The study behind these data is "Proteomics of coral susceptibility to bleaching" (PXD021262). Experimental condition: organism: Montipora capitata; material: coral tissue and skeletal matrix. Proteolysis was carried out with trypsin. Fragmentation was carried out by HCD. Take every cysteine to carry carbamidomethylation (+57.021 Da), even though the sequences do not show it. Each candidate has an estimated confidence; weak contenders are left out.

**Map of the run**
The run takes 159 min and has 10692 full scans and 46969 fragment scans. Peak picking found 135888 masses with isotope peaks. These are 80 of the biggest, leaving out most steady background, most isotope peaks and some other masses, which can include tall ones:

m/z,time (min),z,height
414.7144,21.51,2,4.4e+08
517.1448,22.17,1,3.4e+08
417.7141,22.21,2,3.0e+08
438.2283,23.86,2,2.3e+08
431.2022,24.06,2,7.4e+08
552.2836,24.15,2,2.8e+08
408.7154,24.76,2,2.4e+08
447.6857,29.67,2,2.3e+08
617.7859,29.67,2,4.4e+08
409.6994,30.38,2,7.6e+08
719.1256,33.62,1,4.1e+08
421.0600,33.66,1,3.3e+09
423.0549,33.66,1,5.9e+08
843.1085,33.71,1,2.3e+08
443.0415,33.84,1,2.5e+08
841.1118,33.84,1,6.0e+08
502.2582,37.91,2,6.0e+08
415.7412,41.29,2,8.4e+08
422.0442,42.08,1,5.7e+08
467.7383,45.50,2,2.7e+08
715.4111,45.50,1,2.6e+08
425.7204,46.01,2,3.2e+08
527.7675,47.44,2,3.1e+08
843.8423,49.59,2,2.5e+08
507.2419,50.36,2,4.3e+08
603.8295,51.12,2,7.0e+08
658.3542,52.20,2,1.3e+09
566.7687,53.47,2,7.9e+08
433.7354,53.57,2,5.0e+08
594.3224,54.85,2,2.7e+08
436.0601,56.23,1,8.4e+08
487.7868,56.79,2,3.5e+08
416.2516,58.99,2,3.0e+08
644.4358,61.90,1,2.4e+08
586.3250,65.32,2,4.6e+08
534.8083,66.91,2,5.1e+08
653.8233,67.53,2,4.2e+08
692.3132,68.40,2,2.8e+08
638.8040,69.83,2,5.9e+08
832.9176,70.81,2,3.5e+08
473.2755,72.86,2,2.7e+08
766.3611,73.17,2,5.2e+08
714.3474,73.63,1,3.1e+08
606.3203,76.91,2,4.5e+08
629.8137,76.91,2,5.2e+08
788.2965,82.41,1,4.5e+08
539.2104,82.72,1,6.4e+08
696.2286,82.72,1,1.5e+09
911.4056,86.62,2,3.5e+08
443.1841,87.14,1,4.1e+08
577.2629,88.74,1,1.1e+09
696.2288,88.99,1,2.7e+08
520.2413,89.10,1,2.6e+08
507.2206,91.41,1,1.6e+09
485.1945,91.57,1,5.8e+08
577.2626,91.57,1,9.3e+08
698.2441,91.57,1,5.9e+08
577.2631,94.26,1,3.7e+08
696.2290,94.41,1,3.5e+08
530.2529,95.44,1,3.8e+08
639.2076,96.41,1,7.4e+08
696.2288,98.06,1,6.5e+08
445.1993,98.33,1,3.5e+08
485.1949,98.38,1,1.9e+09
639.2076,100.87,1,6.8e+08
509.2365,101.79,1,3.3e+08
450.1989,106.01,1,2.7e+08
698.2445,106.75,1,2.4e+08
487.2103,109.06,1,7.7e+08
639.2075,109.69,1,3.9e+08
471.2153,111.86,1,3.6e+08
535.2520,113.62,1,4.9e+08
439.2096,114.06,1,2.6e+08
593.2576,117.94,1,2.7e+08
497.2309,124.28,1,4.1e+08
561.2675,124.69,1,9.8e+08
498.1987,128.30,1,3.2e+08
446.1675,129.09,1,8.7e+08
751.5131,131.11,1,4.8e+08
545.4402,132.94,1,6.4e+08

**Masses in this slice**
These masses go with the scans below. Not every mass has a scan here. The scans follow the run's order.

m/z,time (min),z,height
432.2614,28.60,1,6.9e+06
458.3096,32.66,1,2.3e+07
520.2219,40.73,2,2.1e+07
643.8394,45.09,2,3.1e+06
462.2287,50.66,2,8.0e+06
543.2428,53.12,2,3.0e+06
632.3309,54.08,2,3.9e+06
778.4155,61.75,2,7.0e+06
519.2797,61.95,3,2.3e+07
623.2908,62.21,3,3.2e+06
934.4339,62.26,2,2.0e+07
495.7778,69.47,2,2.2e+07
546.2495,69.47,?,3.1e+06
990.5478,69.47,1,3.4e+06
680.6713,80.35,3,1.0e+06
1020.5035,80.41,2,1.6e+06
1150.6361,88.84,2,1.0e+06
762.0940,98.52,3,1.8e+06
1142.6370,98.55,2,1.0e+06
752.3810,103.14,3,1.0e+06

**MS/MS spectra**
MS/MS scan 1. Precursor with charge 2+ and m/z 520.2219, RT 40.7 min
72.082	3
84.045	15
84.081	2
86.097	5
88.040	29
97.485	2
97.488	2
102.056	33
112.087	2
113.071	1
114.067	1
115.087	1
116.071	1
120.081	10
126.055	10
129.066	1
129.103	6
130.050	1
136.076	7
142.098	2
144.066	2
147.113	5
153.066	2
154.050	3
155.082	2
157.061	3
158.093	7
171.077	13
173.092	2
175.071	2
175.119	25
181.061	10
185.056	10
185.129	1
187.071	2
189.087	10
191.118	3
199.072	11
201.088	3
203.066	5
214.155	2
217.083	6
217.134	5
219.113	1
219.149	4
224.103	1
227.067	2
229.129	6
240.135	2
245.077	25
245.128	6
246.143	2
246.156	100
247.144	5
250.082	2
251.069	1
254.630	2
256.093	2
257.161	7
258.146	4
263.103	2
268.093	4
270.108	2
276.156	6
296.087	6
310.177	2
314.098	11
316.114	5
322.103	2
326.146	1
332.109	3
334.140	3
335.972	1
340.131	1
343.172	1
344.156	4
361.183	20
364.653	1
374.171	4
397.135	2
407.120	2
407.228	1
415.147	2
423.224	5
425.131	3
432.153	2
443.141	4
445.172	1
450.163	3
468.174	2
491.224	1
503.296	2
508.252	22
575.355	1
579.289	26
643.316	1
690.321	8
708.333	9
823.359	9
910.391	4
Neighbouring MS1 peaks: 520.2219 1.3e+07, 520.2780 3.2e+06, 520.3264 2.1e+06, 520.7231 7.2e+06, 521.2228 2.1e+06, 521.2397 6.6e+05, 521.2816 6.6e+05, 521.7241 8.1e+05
Ion assignments: y1 = 175.12, y2 = 246.16, y3 = 361.18, y4 = 508.25, y4²⁺ = 254.63, y5 = 579.29, y6 = 708.33, y7 = 823.36, y8 = 910.39, b2 = 217.08, b3 = 332.11, y1-NH3 = 158.09, y2-NH3 = 229.13, y3-H2O = 343.17, y3-NH3 = 344.16, y4-NH3 = 491.22, y6-H2O = 690.32, b2-H2O = 199.07, b3-H2O = 314.10, b4-H2O = 443.14, a1 = 102.06, a2 = 189.09, internal-EA-CO = 173.09, internal-SD-CO = 175.07, internal-SD-H2O = 185.06, internal-DA = 187.07, internal-AF-CO = 191.12, internal-EA = 201.09, internal-SD = 203.07, internal-AF = 219.11, internal-DE-H2O = 227.07, internal-DE = 245.08, internal-FD = 263.10, internal-DEA = 316.11, internal-AFD = 334.14, Imm-E-H2O = 84.05, Imm-D = 88.04, Imm-R-NH3 = 112.09, Imm-F = 120.08
Match: ESDEAFDAR
Match confidence: secure, 99%

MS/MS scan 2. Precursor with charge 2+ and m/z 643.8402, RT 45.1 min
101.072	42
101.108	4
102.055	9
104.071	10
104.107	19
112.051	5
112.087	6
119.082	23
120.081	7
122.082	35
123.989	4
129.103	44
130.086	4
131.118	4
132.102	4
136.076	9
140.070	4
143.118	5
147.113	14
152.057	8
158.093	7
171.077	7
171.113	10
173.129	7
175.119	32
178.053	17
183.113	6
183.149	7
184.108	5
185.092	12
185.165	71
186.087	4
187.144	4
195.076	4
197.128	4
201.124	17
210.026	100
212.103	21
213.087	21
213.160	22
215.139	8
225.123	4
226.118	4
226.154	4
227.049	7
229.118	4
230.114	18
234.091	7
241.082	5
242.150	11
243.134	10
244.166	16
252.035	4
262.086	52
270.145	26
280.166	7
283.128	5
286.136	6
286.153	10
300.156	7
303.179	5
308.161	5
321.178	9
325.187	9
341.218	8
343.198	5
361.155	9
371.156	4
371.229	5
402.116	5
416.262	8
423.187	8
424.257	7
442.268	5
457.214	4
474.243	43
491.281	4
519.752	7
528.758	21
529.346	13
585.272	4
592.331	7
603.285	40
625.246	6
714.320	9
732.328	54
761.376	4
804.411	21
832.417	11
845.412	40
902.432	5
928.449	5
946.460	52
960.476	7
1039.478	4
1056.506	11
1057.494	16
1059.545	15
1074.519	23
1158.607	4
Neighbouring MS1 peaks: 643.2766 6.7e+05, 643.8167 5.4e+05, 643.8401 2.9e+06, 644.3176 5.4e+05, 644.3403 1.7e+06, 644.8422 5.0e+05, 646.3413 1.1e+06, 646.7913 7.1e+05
Ion assignments: y1 = 175.12, y2 = 303.18, y4 = 474.24, y5 = 603.29, y6 = 732.33, y7 = 845.41, y8 = 946.46, y9 = 1074.52, b2 = 213.16, b3 = 341.22, b4 = 442.27, y1-NH3 = 158.09, y2-NH3 = 286.15, y4-NH3 = 457.21, y5-H2O = 585.27, y6-H2O = 714.32, y8-H2O = 928.45, y9-H2O = 1056.51, y9-NH3 = 1057.49, y9-H2O²⁺ = 528.76, b4-H2O = 424.26, a2 = 185.17, internal-IQT-H2O = 325.19, internal-IQT = 343.20, Imm-Q = 101.07, Imm-E = 102.06, Imm-R-NH3 = 112.09
Match: VIQTLEEGNQR
Match confidence: secure, 99%

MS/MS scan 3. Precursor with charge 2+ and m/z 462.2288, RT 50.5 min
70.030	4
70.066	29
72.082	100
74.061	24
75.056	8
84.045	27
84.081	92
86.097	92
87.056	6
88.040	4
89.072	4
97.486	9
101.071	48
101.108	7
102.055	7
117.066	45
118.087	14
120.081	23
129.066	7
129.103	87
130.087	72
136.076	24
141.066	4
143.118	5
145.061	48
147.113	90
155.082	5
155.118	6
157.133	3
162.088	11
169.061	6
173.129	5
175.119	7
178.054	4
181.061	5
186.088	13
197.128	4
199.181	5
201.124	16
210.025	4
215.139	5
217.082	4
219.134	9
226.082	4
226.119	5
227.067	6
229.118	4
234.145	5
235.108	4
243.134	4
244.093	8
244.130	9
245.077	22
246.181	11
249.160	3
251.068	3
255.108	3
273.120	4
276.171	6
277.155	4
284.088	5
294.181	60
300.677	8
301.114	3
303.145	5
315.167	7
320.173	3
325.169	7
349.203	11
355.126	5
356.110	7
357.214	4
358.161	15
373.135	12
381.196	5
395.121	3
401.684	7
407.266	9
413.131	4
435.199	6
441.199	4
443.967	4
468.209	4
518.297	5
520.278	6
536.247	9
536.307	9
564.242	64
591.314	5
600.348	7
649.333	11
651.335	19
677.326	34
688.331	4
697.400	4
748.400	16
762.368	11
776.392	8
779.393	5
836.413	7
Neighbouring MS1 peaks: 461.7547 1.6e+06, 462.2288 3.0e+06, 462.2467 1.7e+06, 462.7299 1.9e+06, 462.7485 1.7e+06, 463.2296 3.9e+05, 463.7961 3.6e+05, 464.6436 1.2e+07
Ion assignments: y1 = 147.11, y2 = 294.18, y3 = 407.27, y5 = 651.34, y6 = 779.39, y7 = 836.41, b2 = 145.06, b3 = 273.12, y1-H2O = 129.10, y1-NH3 = 130.09, y2-H2O = 276.17, y2-NH3 = 277.16, y6-NH3 = 762.37, y6-H2O²⁺ = 381.20, b3-H2O = 255.11, a2 = 117.07, internal-QED-H2O = 355.13, internal-EDI = 358.16, internal-QED = 373.14, Imm-E-H2O = 84.05, Imm-K-NH3 = 84.08, Imm-L/I = 86.10, Imm-D = 88.04, Imm-Q = 101.07, Imm-K = 101.11, Imm-E = 102.06, Imm-F = 120.08
Match: SGQEDIFK
Match confidence: favoured, 80%
Also possible: SGQDEIFK - outside chance, 5%
The order of two neighbouring residues is in doubt.

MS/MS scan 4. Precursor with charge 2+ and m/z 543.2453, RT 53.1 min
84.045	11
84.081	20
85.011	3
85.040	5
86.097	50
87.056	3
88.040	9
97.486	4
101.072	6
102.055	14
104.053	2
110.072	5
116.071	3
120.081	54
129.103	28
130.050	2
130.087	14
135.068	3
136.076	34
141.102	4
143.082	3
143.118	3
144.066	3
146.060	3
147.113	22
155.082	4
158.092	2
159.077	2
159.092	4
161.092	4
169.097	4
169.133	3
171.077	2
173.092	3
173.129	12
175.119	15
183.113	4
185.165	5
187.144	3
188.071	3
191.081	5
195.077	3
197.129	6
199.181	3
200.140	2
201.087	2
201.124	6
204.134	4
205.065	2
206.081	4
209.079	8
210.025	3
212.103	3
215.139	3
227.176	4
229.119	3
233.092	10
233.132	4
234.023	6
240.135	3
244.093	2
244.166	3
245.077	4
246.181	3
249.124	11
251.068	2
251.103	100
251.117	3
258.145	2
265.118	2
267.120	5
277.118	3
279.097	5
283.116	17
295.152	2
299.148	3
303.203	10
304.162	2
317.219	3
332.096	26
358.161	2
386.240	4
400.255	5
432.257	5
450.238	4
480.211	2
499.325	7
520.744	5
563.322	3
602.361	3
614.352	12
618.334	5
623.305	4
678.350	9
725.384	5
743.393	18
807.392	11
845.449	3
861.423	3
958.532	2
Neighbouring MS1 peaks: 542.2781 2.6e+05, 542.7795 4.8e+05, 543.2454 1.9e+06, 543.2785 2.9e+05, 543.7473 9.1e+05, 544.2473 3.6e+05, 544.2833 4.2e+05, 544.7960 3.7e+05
Ion assignments: y1 = 147.11, y2 = 246.18, y3 = 303.20, y4 = 450.24, y5 = 563.32, y6 = 678.35, y7 = 807.39, b2 = 279.10, y1-H2O = 129.10, y1-NH3 = 130.09, y4-CH4SO = 386.24, y5-CH4SO = 499.33, y6-CH4SO = 614.35, y7-CH4SO = 743.39, a1 = 88.04, a2 = 251.10, internal-EDL = 358.16, Imm-E-H2O = 84.05, Imm-K-NH3 = 84.08, Imm-L/I = 86.10, Imm-E = 102.06, Imm-M = 104.05, Imm-Y = 136.08
Match: DYEDLM[+15.9949]GVK
Match confidence: secure, 99%

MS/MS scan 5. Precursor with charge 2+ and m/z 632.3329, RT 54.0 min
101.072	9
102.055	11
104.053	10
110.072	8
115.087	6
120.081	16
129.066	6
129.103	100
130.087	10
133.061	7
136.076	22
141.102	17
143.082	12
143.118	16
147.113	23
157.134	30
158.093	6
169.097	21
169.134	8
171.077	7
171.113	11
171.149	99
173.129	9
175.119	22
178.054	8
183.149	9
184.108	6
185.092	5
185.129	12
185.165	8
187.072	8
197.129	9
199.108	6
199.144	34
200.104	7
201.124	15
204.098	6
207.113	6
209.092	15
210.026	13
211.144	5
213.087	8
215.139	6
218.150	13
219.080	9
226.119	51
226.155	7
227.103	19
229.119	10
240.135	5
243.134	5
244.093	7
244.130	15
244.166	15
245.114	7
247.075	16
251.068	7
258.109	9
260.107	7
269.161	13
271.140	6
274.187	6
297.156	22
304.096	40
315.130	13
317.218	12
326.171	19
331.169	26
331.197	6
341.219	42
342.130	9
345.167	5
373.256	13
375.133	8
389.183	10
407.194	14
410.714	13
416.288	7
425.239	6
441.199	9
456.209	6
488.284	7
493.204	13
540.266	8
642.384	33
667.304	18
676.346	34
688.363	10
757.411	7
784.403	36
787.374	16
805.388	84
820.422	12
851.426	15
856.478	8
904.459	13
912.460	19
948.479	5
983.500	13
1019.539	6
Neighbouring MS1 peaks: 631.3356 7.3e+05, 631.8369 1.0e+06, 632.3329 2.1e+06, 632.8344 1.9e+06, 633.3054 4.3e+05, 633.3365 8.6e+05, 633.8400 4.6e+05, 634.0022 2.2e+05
Ion assignments: y1 = 147.11, y2 = 218.15, y3 = 317.22, y4 = 416.29, y6 = 642.38, y7 = 757.41, y8 = 856.48, y9 = 1019.54, b2 = 244.13, b3 = 407.19, y1-H2O = 129.10, y1-NH3 = 130.09, y2-NH3 = 201.12, b2-H2O = 226.12, b2-NH3 = 227.10, b3-H2O = 389.18, Imm-E = 102.06, Imm-Y = 136.08
Match: DKYVDPEVVAK via the M+1 peak
Match confidence: probable, 90%

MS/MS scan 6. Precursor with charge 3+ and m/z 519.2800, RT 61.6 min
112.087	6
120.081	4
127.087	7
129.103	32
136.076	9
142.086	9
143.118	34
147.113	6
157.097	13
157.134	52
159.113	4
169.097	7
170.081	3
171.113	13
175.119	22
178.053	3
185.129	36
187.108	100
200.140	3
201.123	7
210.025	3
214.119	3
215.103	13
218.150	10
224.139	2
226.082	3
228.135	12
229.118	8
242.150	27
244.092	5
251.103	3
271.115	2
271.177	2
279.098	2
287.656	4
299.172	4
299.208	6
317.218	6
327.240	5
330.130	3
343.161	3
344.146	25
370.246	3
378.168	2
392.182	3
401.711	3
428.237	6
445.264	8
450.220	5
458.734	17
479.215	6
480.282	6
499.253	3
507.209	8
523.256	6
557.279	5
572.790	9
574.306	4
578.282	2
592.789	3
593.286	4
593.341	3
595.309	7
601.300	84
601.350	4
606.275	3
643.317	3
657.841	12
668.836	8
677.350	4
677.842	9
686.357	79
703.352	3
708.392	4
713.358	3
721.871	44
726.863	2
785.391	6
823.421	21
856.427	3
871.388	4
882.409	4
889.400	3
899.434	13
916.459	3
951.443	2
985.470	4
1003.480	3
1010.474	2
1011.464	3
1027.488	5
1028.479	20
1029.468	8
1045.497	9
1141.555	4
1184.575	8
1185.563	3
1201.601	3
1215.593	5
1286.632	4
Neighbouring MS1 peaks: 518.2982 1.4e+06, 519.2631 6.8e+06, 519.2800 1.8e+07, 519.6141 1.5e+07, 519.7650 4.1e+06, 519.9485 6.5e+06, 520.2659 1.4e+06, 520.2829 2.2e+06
Ion assignments: y1 = 175.12, y3 = 445.26, y4 = 574.31, y4²⁺ = 287.66, y5 = 703.35, y6²⁺ = 401.71, y7 = 916.46, y7²⁺ = 458.73, y8 = 1045.50, y8²⁺ = 523.26, y9²⁺ = 572.79, y10 = 1201.60, y10²⁺ = 601.30, y11²⁺ = 657.84, y12²⁺ = 686.36, y13²⁺ = 721.87, b2 = 185.13, b3 = 242.15, y3-NH3 = 428.24, y4-NH3 = 557.28, y6-NH3 = 785.39, y7-NH3 = 899.43, y7-NH3²⁺ = 450.22, y8-H2O = 1027.49, y8-NH3 = 1028.48, y10-NH3 = 1184.58, y10-NH3²⁺ = 592.79, y12-H2O²⁺ = 677.35, y12-NH3²⁺ = 677.84, y13-NH3²⁺ = 713.36, b3-H2O = 224.14, a2 = 157.13, internal-GV-CO = 129.10, internal-GI-CO = 143.12, internal-GV = 157.10, internal-GI = 171.11, internal-VE-CO = 201.12, internal-NV = 214.12, internal-EN-H2O = 226.08, internal-GIG = 228.14, internal-VE = 229.12, internal-EN = 244.09, internal-AGIG = 299.17, internal-VEN = 343.16, Imm-R-NH3 = 112.09, y10-NH3²⁺ M+1 = 593.29
Match: LAGIGVENVEENRR
Match confidence: secure, 99%

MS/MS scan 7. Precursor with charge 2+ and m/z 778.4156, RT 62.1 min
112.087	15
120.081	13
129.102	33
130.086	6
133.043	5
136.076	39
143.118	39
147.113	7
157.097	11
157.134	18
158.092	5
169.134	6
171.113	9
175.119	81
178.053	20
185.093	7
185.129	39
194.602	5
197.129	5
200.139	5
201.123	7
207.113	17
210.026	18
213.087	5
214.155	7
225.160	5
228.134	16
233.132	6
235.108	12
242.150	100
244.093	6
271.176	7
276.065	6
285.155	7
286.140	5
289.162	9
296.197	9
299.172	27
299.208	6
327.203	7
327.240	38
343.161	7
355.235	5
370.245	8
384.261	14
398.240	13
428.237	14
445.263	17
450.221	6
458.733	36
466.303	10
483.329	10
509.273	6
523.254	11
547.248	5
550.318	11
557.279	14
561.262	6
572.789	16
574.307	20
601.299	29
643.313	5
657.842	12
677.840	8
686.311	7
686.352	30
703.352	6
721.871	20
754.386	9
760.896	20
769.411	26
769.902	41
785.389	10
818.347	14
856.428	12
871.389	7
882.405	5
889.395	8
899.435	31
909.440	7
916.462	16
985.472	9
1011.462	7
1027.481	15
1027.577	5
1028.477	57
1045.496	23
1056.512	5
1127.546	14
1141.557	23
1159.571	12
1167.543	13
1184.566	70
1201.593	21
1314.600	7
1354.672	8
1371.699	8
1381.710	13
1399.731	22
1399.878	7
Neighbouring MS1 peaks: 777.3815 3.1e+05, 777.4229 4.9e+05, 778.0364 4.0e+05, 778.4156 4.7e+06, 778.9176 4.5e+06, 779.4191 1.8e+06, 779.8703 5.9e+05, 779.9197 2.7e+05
Same neutral mass as scan 6, in a different charge state and at about the same time. Shared peaks include scan 6's y8, y8²⁺, y9²⁺, y10, y10²⁺, y11²⁺, y12²⁺ and y13²⁺.
Ion assignments: y1 = 175.12, y3 = 445.26, y4 = 574.31, y5 = 703.35, y7 = 916.46, y7²⁺ = 458.73, y8 = 1045.50, y8²⁺ = 523.25, y9²⁺ = 572.79, y10 = 1201.59, y10²⁺ = 601.30, y11²⁺ = 657.84, y12 = 1371.70, y12²⁺ = 686.35, y13²⁺ = 721.87, b2 = 185.13, b3 = 242.15, b4 = 355.24, b13 = 1381.71, y1-NH3 = 158.09, y3-NH3 = 428.24, y4-NH3 = 557.28, y6-NH3 = 785.39, y7-NH3 = 899.44, y7-NH3²⁺ = 450.22, y8-NH3 = 1028.48, y9-NH3 = 1127.55, y10-NH3 = 1184.57, y12-NH3 = 1354.67, y12-NH3²⁺ = 677.84, a2 = 157.13, a3 = 214.16, a4 = 327.24, parent-H2O²⁺ = 769.41, parent-NH3²⁺ = 769.90, internal-GV-CO = 129.10, internal-GI-CO = 143.12, internal-GV = 157.10, internal-GI = 171.11, internal-GIG = 228.13, internal-EN = 244.09, internal-GVE = 286.14, internal-AGIG = 299.17, internal-GIGV = 327.20, internal-VEN = 343.16, Imm-R-NH3 = 112.09
Match: LAGIGVENVEENRR
Match confidence: secure, 99%

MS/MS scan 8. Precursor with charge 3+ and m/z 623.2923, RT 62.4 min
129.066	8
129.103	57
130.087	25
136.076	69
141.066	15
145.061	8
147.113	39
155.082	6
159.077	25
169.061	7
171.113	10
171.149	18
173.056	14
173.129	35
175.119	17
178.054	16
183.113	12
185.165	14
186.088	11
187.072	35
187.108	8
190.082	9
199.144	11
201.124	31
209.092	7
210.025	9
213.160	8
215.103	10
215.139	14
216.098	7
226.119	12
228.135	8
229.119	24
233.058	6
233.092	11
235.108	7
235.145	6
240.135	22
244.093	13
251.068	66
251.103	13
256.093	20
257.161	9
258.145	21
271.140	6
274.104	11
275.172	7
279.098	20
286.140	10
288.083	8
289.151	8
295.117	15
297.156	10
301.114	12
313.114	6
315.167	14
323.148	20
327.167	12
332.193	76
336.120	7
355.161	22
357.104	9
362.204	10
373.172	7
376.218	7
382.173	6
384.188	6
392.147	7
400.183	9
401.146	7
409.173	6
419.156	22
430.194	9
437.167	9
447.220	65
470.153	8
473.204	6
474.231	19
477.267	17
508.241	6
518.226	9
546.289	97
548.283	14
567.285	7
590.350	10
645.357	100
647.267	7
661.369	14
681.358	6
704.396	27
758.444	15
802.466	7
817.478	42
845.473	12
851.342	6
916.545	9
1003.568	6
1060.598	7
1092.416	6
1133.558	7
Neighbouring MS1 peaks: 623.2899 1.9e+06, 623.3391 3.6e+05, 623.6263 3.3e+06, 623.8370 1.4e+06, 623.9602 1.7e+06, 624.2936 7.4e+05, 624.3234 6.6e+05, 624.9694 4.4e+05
Ion assignments: y1 = 147.11, y2 = 275.17, y3 = 332.19, y4 = 447.22, y5 = 546.29, y6 = 645.36, y7 = 758.44, y8 = 845.47, b2 = 279.10, b3 = 336.12, b4 = 437.17, b8 = 851.34, y1-H2O = 129.10, y1-NH3 = 130.09, y2-H2O = 257.16, y2-NH3 = 258.15, y3-NH3 = 315.17, y4-NH3 = 430.19, b4-H2O = 419.16, b5-H2O = 518.23, b6-H2O = 647.27, b11-H2O = 1092.42, a2 = 251.10, a4 = 409.17, internal-ADG = 244.09, internal-DGT-H2O = 256.09, internal-DGT = 274.10, internal-DGD = 288.08, internal-DGQ = 301.11, internal-DGTV = 373.17, internal-VDGQ = 400.18, Imm-Y = 136.08
Match: YDGTVEADGDSLVVDGQK
Match confidence: secure, 99%
Apparently also in the isolation window: LDDNKLWSQK (2+), giving b2 = 229.12, y3 = 362.20, y4 = 548.28, y5 = 661.37, y9 = 1133.56

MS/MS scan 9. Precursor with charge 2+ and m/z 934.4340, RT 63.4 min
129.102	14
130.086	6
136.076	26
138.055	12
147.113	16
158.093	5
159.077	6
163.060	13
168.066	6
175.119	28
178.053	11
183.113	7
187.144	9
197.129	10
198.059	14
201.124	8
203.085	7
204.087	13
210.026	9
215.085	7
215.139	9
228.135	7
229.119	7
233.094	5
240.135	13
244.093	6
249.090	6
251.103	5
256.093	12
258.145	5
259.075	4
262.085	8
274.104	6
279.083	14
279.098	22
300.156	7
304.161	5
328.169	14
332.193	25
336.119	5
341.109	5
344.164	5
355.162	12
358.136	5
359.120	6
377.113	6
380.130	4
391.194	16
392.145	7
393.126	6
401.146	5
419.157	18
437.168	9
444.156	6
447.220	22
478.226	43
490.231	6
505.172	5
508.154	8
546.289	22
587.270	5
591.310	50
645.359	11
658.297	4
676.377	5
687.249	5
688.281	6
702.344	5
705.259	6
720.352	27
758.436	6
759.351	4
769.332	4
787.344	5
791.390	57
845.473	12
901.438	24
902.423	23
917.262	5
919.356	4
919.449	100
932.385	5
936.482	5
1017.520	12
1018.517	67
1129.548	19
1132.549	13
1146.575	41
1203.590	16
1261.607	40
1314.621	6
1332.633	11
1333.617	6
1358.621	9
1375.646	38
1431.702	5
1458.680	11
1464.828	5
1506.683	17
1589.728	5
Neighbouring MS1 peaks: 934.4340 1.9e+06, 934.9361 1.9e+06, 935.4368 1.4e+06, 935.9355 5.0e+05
Same neutral mass as scan 8, at another charge. Shared peaks include scan 8's b4, y1, y3, y4, y5, y6, y7 and y8.
Ion assignments: y1 = 147.11, y3 = 332.19, y4 = 447.22, y5 = 546.29, y6 = 645.36, y7 = 758.44, y8 = 845.47, y10 = 1017.52, y11 = 1132.55, y12 = 1203.59, y13 = 1332.63, y14 = 1431.70, b2 = 279.10, b3 = 336.12, b4 = 437.17, y1-H2O = 129.10, y1-NH3 = 130.09, y2-NH3 = 258.15, y13-H2O = 1314.62, b4-H2O = 419.16, a2 = 251.10, internal-ADG = 244.09, internal-DGT-H2O = 256.09, internal-DGT = 274.10, internal-VEA = 300.16, internal-ADGD = 359.12, Imm-Y = 136.08
Match: YDGTVEADGDSLVVDGQK
Match confidence: secure, 99%

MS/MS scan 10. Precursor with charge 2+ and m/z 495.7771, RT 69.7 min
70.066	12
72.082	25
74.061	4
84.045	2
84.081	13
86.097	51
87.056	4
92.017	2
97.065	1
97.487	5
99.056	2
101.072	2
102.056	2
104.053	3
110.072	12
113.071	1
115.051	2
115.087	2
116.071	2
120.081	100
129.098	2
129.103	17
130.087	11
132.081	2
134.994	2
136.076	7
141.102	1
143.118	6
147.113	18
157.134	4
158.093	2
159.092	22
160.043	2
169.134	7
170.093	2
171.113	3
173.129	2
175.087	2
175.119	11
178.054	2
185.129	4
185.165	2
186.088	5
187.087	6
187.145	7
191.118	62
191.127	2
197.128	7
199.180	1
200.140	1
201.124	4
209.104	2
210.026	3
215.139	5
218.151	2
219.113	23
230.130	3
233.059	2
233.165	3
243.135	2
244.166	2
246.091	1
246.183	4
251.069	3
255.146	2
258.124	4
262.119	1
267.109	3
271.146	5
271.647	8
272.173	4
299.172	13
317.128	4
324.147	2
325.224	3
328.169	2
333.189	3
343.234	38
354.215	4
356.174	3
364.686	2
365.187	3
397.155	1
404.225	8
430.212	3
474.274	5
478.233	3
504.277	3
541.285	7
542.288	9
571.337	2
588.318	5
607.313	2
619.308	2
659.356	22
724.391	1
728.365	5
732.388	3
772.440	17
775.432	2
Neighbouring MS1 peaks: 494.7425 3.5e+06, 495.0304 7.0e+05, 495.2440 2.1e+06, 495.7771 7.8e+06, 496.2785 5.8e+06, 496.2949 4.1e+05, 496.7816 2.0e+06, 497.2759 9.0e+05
Ion assignments: y1 = 147.11, y2 = 246.18, y3 = 343.23, y4 = 474.27, y5 = 588.32, y6 = 659.36, y7 = 772.44, b2 = 219.11, y1-H2O = 129.10, y1-NH3 = 130.09, y3-H2O = 325.22, a2 = 191.12, internal-LA-CO = 157.13, internal-AN-CO = 158.09, internal-PV-CO = 169.13, internal-LA = 185.13, internal-AN = 186.09, internal-PV = 197.13, internal-NM = 246.09, internal-LAN = 299.17, internal-ANM = 317.13, internal-MPV = 328.17, internal-LANM = 430.21, Imm-P = 70.07, Imm-V = 72.08, Imm-K-NH3 = 84.08, Imm-L/I = 86.10, Imm-N = 87.06, Imm-M = 104.05, Imm-F = 120.08
Match: AFLANMPVK
Match confidence: secure, 99%

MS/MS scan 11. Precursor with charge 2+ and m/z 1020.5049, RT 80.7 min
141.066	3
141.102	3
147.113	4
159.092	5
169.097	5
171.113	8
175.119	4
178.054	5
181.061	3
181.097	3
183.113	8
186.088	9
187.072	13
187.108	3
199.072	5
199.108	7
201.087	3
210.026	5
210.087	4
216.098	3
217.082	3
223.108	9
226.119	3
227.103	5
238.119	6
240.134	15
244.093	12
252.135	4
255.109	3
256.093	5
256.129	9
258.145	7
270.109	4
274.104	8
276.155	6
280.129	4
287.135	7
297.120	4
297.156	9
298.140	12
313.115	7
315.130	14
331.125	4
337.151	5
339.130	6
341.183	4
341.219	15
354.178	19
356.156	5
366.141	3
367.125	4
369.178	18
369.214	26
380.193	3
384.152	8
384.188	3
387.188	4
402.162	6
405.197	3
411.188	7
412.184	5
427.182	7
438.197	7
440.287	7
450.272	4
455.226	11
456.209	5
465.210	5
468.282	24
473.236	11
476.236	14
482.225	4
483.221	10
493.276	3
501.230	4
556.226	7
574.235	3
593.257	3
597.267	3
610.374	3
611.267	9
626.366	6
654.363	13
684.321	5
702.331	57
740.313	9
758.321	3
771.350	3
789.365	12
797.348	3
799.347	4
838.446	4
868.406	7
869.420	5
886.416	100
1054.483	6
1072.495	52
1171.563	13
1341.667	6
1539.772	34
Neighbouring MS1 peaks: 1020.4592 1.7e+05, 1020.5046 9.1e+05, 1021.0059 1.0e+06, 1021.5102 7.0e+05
Ion assignments: y1 = 147.11, y2 = 276.16, y3 = 405.20, y4 = 476.24, y6 = 702.33, y7 = 789.37, y8 = 886.42, y9 = 1072.50, y10 = 1171.56, y12 = 1341.67, y14 = 1539.77, b3 = 186.09, b4 = 315.13, b5 = 402.16, b6 = 501.23, y2-H2O = 258.15, y3-H2O = 387.19, y6-H2O = 684.32, y7-H2O = 771.35, y8-H2O = 868.41, y9-H2O = 1054.48, b4-H2O = 297.12, b5-H2O = 384.15, b6-H2O = 483.22, a4 = 287.14, a6 = 473.24, internal-SV-H2O = 169.10, internal-GL = 171.11, internal-PT-H2O = 181.10, internal-GE = 187.07, internal-SV = 187.11, internal-ES-H2O = 199.07, internal-PT = 199.11, internal-EA = 201.09, internal-ES = 217.08, internal-PE = 227.10, internal-PTG-H2O = 238.12, internal-GGE = 244.09, internal-GES-H2O = 256.09, internal-PTG = 256.13, internal-GES = 274.10, internal-PEA-H2O = 280.13, internal-PEA = 298.14, internal-GGES = 331.13, internal-PTGL = 369.21, internal-PSPE = 411.19, internal-PEAE = 427.18, internal-PTGLV = 468.28, internal-PSPEA = 482.23, internal-PEAEE = 556.23, internal-PSPEAE = 611.27, internal-PTGLVW = 654.36, Imm-W = 159.09
Match: AGGESVPTGLVWPSPEAEEK
Match confidence: secure, 99%

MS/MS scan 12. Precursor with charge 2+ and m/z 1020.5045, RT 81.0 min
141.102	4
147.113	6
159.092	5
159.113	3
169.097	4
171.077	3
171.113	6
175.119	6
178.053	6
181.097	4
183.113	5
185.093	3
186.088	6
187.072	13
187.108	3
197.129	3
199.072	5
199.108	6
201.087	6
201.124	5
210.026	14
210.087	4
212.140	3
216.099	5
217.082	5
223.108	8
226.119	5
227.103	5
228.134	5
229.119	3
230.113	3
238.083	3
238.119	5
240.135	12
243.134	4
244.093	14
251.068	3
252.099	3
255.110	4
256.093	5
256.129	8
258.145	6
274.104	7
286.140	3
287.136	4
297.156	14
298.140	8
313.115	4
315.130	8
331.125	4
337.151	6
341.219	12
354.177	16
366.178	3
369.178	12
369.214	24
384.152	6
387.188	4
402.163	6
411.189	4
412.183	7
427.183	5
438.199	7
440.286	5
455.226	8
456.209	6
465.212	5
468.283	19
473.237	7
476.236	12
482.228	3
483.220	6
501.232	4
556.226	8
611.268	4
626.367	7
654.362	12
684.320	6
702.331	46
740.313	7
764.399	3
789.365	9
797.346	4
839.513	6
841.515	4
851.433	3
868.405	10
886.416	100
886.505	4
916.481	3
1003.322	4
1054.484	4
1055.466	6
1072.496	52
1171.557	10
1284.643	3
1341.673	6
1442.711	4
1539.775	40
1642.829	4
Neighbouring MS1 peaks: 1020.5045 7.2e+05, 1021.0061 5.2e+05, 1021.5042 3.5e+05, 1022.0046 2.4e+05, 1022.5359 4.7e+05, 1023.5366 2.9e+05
Same precursor as scan 11 and at about the same time. Shared peaks include that scan's y4, y6, y7, y8, y9, y10, y12 and y14.
Ion assignments: y1 = 147.11, y4 = 476.24, y6 = 702.33, y7 = 789.37, y8 = 886.42, y9 = 1072.50, y10 = 1171.56, y11 = 1284.64, y12 = 1341.67, y13 = 1442.71, y14 = 1539.78, b3 = 186.09, b4 = 315.13, b5 = 402.16, b6 = 501.23, y2-H2O = 258.15, y3-H2O = 387.19, y6-H2O = 684.32, y8-H2O = 868.41, y9-H2O = 1054.48, y9-NH3 = 1055.47, b5-H2O = 384.15, b6-H2O = 483.22, b10-H2O = 851.43, a4 = 287.14, a6 = 473.24, internal-SV-CO = 159.11, internal-SV-H2O = 169.10, internal-GL = 171.11, internal-PT-H2O = 181.10, internal-PS = 185.09, internal-GE = 187.07, internal-SV = 187.11, internal-VP = 197.13, internal-ES-H2O = 199.07, internal-PT = 199.11, internal-EA = 201.09, internal-ES = 217.08, internal-PE = 227.10, internal-PTG-H2O = 238.12, internal-GGE = 244.09, internal-GES-H2O = 256.09, internal-PTG = 256.13, internal-GES = 274.10, internal-PEA = 298.14, internal-GGES = 331.13, internal-PTGL = 369.21, internal-PSPE = 411.19, internal-PEAE = 427.18, internal-PTGLV = 468.28, internal-PSPEA = 482.23, internal-PEAEE = 556.23, internal-PSPEAE = 611.27, internal-PTGLVW = 654.36, Imm-W = 159.09
Match: AGGESVPTGLVWPSPEAEEK
Match confidence: secure, 99%

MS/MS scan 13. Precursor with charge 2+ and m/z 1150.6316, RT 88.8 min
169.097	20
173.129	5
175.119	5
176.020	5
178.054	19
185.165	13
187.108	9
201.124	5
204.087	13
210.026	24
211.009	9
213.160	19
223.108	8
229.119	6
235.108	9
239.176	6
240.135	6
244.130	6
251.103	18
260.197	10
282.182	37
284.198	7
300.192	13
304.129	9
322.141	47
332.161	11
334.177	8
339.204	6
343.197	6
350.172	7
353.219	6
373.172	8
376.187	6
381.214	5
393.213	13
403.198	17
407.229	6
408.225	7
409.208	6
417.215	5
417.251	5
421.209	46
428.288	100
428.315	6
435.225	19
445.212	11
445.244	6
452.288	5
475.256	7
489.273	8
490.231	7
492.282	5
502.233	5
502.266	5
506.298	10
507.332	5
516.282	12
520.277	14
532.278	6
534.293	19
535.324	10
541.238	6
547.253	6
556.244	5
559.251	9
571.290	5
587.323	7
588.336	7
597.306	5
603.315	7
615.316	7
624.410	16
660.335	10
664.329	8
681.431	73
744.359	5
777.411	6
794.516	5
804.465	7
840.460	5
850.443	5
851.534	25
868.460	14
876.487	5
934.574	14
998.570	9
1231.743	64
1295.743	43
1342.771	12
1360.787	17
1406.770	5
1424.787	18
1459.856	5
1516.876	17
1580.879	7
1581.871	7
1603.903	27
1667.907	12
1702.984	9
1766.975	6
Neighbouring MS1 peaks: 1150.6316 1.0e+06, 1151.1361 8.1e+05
Ion assignments: y2 = 260.20, y4 = 428.29, y6 = 624.41, y7 = 681.43, y8 = 794.52, y9 = 851.53, y10 = 998.57, y13 = 1295.74, y14 = 1424.79, y16 = 1580.88, y17 = 1667.91, y18 = 1766.98, b2 = 213.16, b3 = 300.19, b5 = 534.29, b8 = 777.41, b9 = 876.49, y10-CH4SO = 934.57, y13-CH4SO = 1231.74, y14-CH4SO = 1360.79, y14-H2O = 1406.77, y15-CH4SO = 1459.86, y16-CH4SO = 1516.88, y17-CH4SO = 1603.90, y18-CH4SO = 1702.98, b3-H2O = 282.18, b4-H2O = 445.24, b5-H2O = 516.28, a2 = 185.17, a5 = 506.30, internal-VSG = 244.13, internal-SYA-H2O = 304.13, internal-SYA = 322.14, internal-VSY-H2O = 332.16, internal-YAV = 334.18, internal-VSGV = 343.20, internal-VSY = 350.17, internal-SGVE = 373.17, internal-VSYA = 421.21, internal-PSIM[+15.9949] = 445.21, internal-PSIM[+15.9949]G = 502.23, internal-PSIM[+15.9949]GI = 615.32, y16 M+1 = 1581.87
Match: IVSYAVSGVEPSIM[+15.9949]GIGPVPAIK
Match confidence: secure, 99%

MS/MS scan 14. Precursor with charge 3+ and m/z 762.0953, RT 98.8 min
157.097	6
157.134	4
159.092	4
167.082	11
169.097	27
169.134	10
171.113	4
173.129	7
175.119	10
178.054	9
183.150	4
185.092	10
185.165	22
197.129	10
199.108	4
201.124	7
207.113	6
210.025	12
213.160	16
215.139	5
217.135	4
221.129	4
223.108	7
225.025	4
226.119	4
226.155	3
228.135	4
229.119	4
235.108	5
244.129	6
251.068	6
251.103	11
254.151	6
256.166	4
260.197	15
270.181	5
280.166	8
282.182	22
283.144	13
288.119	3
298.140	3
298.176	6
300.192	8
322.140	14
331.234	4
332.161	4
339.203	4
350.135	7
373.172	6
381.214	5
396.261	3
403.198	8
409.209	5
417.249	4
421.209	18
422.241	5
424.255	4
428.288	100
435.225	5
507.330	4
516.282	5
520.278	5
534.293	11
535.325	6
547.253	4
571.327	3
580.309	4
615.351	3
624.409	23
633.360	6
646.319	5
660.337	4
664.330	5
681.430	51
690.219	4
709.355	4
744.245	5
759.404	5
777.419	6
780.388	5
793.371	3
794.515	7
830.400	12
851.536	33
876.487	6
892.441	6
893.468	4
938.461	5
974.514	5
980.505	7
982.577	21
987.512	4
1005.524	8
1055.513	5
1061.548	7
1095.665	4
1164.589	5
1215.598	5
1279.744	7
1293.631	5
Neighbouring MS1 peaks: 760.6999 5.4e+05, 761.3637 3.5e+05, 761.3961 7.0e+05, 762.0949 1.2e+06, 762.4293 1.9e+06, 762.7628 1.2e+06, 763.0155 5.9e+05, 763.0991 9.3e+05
Relative to scan 13, this peptide measures about 15.98 Da lighter. Recurring here: that scan's b8, b9, y2, y4, y6, y7, y8 and y9. Moved by the same mass: scan 13's y10 to 982.58, y13 to 1279.74.
Ion assignments: y2 = 260.20, y3 = 331.23, y4 = 428.29, y6 = 624.41, y7 = 681.43, y8 = 794.52, y9 = 851.54, y10 = 982.58, y11 = 1095.67, y13 = 1279.74, b2 = 213.16, b3 = 300.19, b5 = 534.29, b6 = 633.36, b8 = 777.42, b9 = 876.49, b10 = 1005.52, b3-H2O = 282.18, b5-H2O = 516.28, b6-H2O = 615.35, b8-H2O = 759.40, b10-H2O = 987.51, a2 = 185.17, internal-GV = 157.10, internal-PS-H2O = 167.08, internal-PA = 169.10, internal-PV-CO = 169.13, internal-AV = 171.11, internal-SI-CO = 173.13, internal-PS = 185.09, internal-PV = 197.13, internal-SI = 201.12, internal-YA-CO = 207.11, internal-SY-CO = 223.11, internal-VSG-H2O = 226.12, internal-GIG = 228.14, internal-VE = 229.12, internal-YA = 235.11, internal-VSG = 244.13, internal-SY = 251.10, internal-GPV = 254.15, internal-PSI-H2O = 280.17, internal-PSI = 298.18, internal-SYA = 322.14, internal-SIM = 332.16, internal-SGVE = 373.17, internal-VSYA = 421.21
Match: IVSYAVSGVEPSIMGIGPVPAIK
Match confidence: secure, 99%

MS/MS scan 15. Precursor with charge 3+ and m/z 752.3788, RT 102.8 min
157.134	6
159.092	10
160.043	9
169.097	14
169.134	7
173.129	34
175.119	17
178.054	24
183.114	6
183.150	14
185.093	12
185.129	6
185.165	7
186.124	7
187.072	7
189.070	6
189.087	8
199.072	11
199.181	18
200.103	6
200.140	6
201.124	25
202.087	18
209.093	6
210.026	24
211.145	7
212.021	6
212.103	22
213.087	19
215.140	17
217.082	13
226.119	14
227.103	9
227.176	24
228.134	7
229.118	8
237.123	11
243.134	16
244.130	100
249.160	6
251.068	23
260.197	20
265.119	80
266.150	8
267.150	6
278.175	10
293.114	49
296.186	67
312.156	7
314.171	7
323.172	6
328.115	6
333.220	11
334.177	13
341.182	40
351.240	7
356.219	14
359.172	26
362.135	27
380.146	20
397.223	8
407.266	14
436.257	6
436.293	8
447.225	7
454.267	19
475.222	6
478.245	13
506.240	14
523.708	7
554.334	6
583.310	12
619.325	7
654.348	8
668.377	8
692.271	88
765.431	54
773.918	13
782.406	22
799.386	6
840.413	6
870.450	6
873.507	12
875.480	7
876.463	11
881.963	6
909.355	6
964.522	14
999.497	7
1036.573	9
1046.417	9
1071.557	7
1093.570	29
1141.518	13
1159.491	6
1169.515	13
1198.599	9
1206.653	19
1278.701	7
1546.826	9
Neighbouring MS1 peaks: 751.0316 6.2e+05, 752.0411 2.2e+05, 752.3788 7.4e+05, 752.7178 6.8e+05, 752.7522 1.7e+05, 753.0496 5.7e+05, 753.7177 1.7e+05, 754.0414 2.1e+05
Ion assignments: y2 = 260.20, y3 = 407.27, y4 = 554.33, y5 = 668.38, y6 = 765.43, y8 = 964.52, y9 = 1093.57, y10 = 1206.65, y13 = 1546.83, y13²⁺ = 773.92, y15²⁺ = 881.96, b2 = 293.11, b3 = 380.15, y7-NH3 = 876.46, b3-H2O = 362.14, b4-H2O = 475.22, a2 = 265.12, internal-IEA = 314.17, internal-DPD = 328.12, internal-PDK = 341.18, internal-PNF = 359.17, internal-PDKI = 454.27, internal-PNFF = 506.24, internal-PDKIE = 583.31, internal-PNFFI = 619.33, internal-PDKIEA = 654.35
Match: YESITDPDKIEAQPNFFIK
Match confidence: secure, 99%

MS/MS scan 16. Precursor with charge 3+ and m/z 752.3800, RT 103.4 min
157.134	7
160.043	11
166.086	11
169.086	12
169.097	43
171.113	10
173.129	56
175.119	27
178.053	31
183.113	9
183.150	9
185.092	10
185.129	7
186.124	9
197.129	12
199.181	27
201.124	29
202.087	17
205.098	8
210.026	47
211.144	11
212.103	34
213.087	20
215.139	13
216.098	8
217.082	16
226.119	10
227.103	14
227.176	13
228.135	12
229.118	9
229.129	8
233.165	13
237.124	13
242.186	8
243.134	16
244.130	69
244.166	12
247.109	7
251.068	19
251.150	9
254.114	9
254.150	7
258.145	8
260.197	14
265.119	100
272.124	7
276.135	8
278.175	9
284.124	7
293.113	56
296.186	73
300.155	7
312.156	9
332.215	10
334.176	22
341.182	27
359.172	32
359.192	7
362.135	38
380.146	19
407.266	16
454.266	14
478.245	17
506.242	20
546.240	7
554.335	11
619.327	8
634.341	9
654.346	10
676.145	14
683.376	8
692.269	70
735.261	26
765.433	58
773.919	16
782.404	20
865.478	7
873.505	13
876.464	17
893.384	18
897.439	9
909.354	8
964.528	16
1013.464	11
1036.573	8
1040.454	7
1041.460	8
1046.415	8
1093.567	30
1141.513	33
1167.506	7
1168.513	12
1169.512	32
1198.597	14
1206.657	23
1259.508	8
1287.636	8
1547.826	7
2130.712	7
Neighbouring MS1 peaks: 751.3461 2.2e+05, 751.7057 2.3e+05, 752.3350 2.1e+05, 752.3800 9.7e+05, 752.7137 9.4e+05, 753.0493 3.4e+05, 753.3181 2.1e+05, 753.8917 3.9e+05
The same precursor as scan 15. Recurring here: that scan's y2, y3, y4, y6, y8, y9, y10 and y13²⁺.
Ion assignments: y2 = 260.20, y3 = 407.27, y4 = 554.34, y6 = 765.43, y8 = 964.53, y9 = 1093.57, y10 = 1206.66, y13²⁺ = 773.92, b2 = 293.11, b3 = 380.15, y2-H2O = 242.19, y7-NH3 = 876.46, b3-H2O = 362.14, a2 = 265.12, internal-PDK = 341.18, internal-PNF = 359.17, internal-PDKI = 454.27, internal-PNFF = 506.24, internal-PNFFI = 619.33, internal-PDKIEA = 654.35
Match: YESITDPDKIEAQPNFFIK
Match confidence: secure, 99%

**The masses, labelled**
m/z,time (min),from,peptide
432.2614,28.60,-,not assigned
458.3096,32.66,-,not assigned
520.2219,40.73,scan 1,ESDEAFDAR
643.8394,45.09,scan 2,VIQTLEEGNQR
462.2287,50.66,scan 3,SGQEDIFK (uncertain)
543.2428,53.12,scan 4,DYEDLM[+15.9949]GVK
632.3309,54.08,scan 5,DKYVDPEVVAK via the M+1 peak
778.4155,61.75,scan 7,LAGIGVENVEENRR
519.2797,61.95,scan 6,LAGIGVENVEENRR
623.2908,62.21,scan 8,YDGTVEADGDSLVVDGQK
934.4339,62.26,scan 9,YDGTVEADGDSLVVDGQK
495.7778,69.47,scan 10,AFLANMPVK
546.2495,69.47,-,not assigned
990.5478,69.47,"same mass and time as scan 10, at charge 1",AFLANMPVK
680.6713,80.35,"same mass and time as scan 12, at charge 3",AGGESVPTGLVWPSPEAEEK
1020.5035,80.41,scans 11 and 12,AGGESVPTGLVWPSPEAEEK
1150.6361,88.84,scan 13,IVSYAVSGVEPSIM[+15.9949]GIGPVPAIK
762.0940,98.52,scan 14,IVSYAVSGVEPSIMGIGPVPAIK
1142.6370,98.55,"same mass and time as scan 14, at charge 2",IVSYAVSGVEPSIMGIGPVPAIK
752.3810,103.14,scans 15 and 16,YESITDPDKIEAQPNFFIK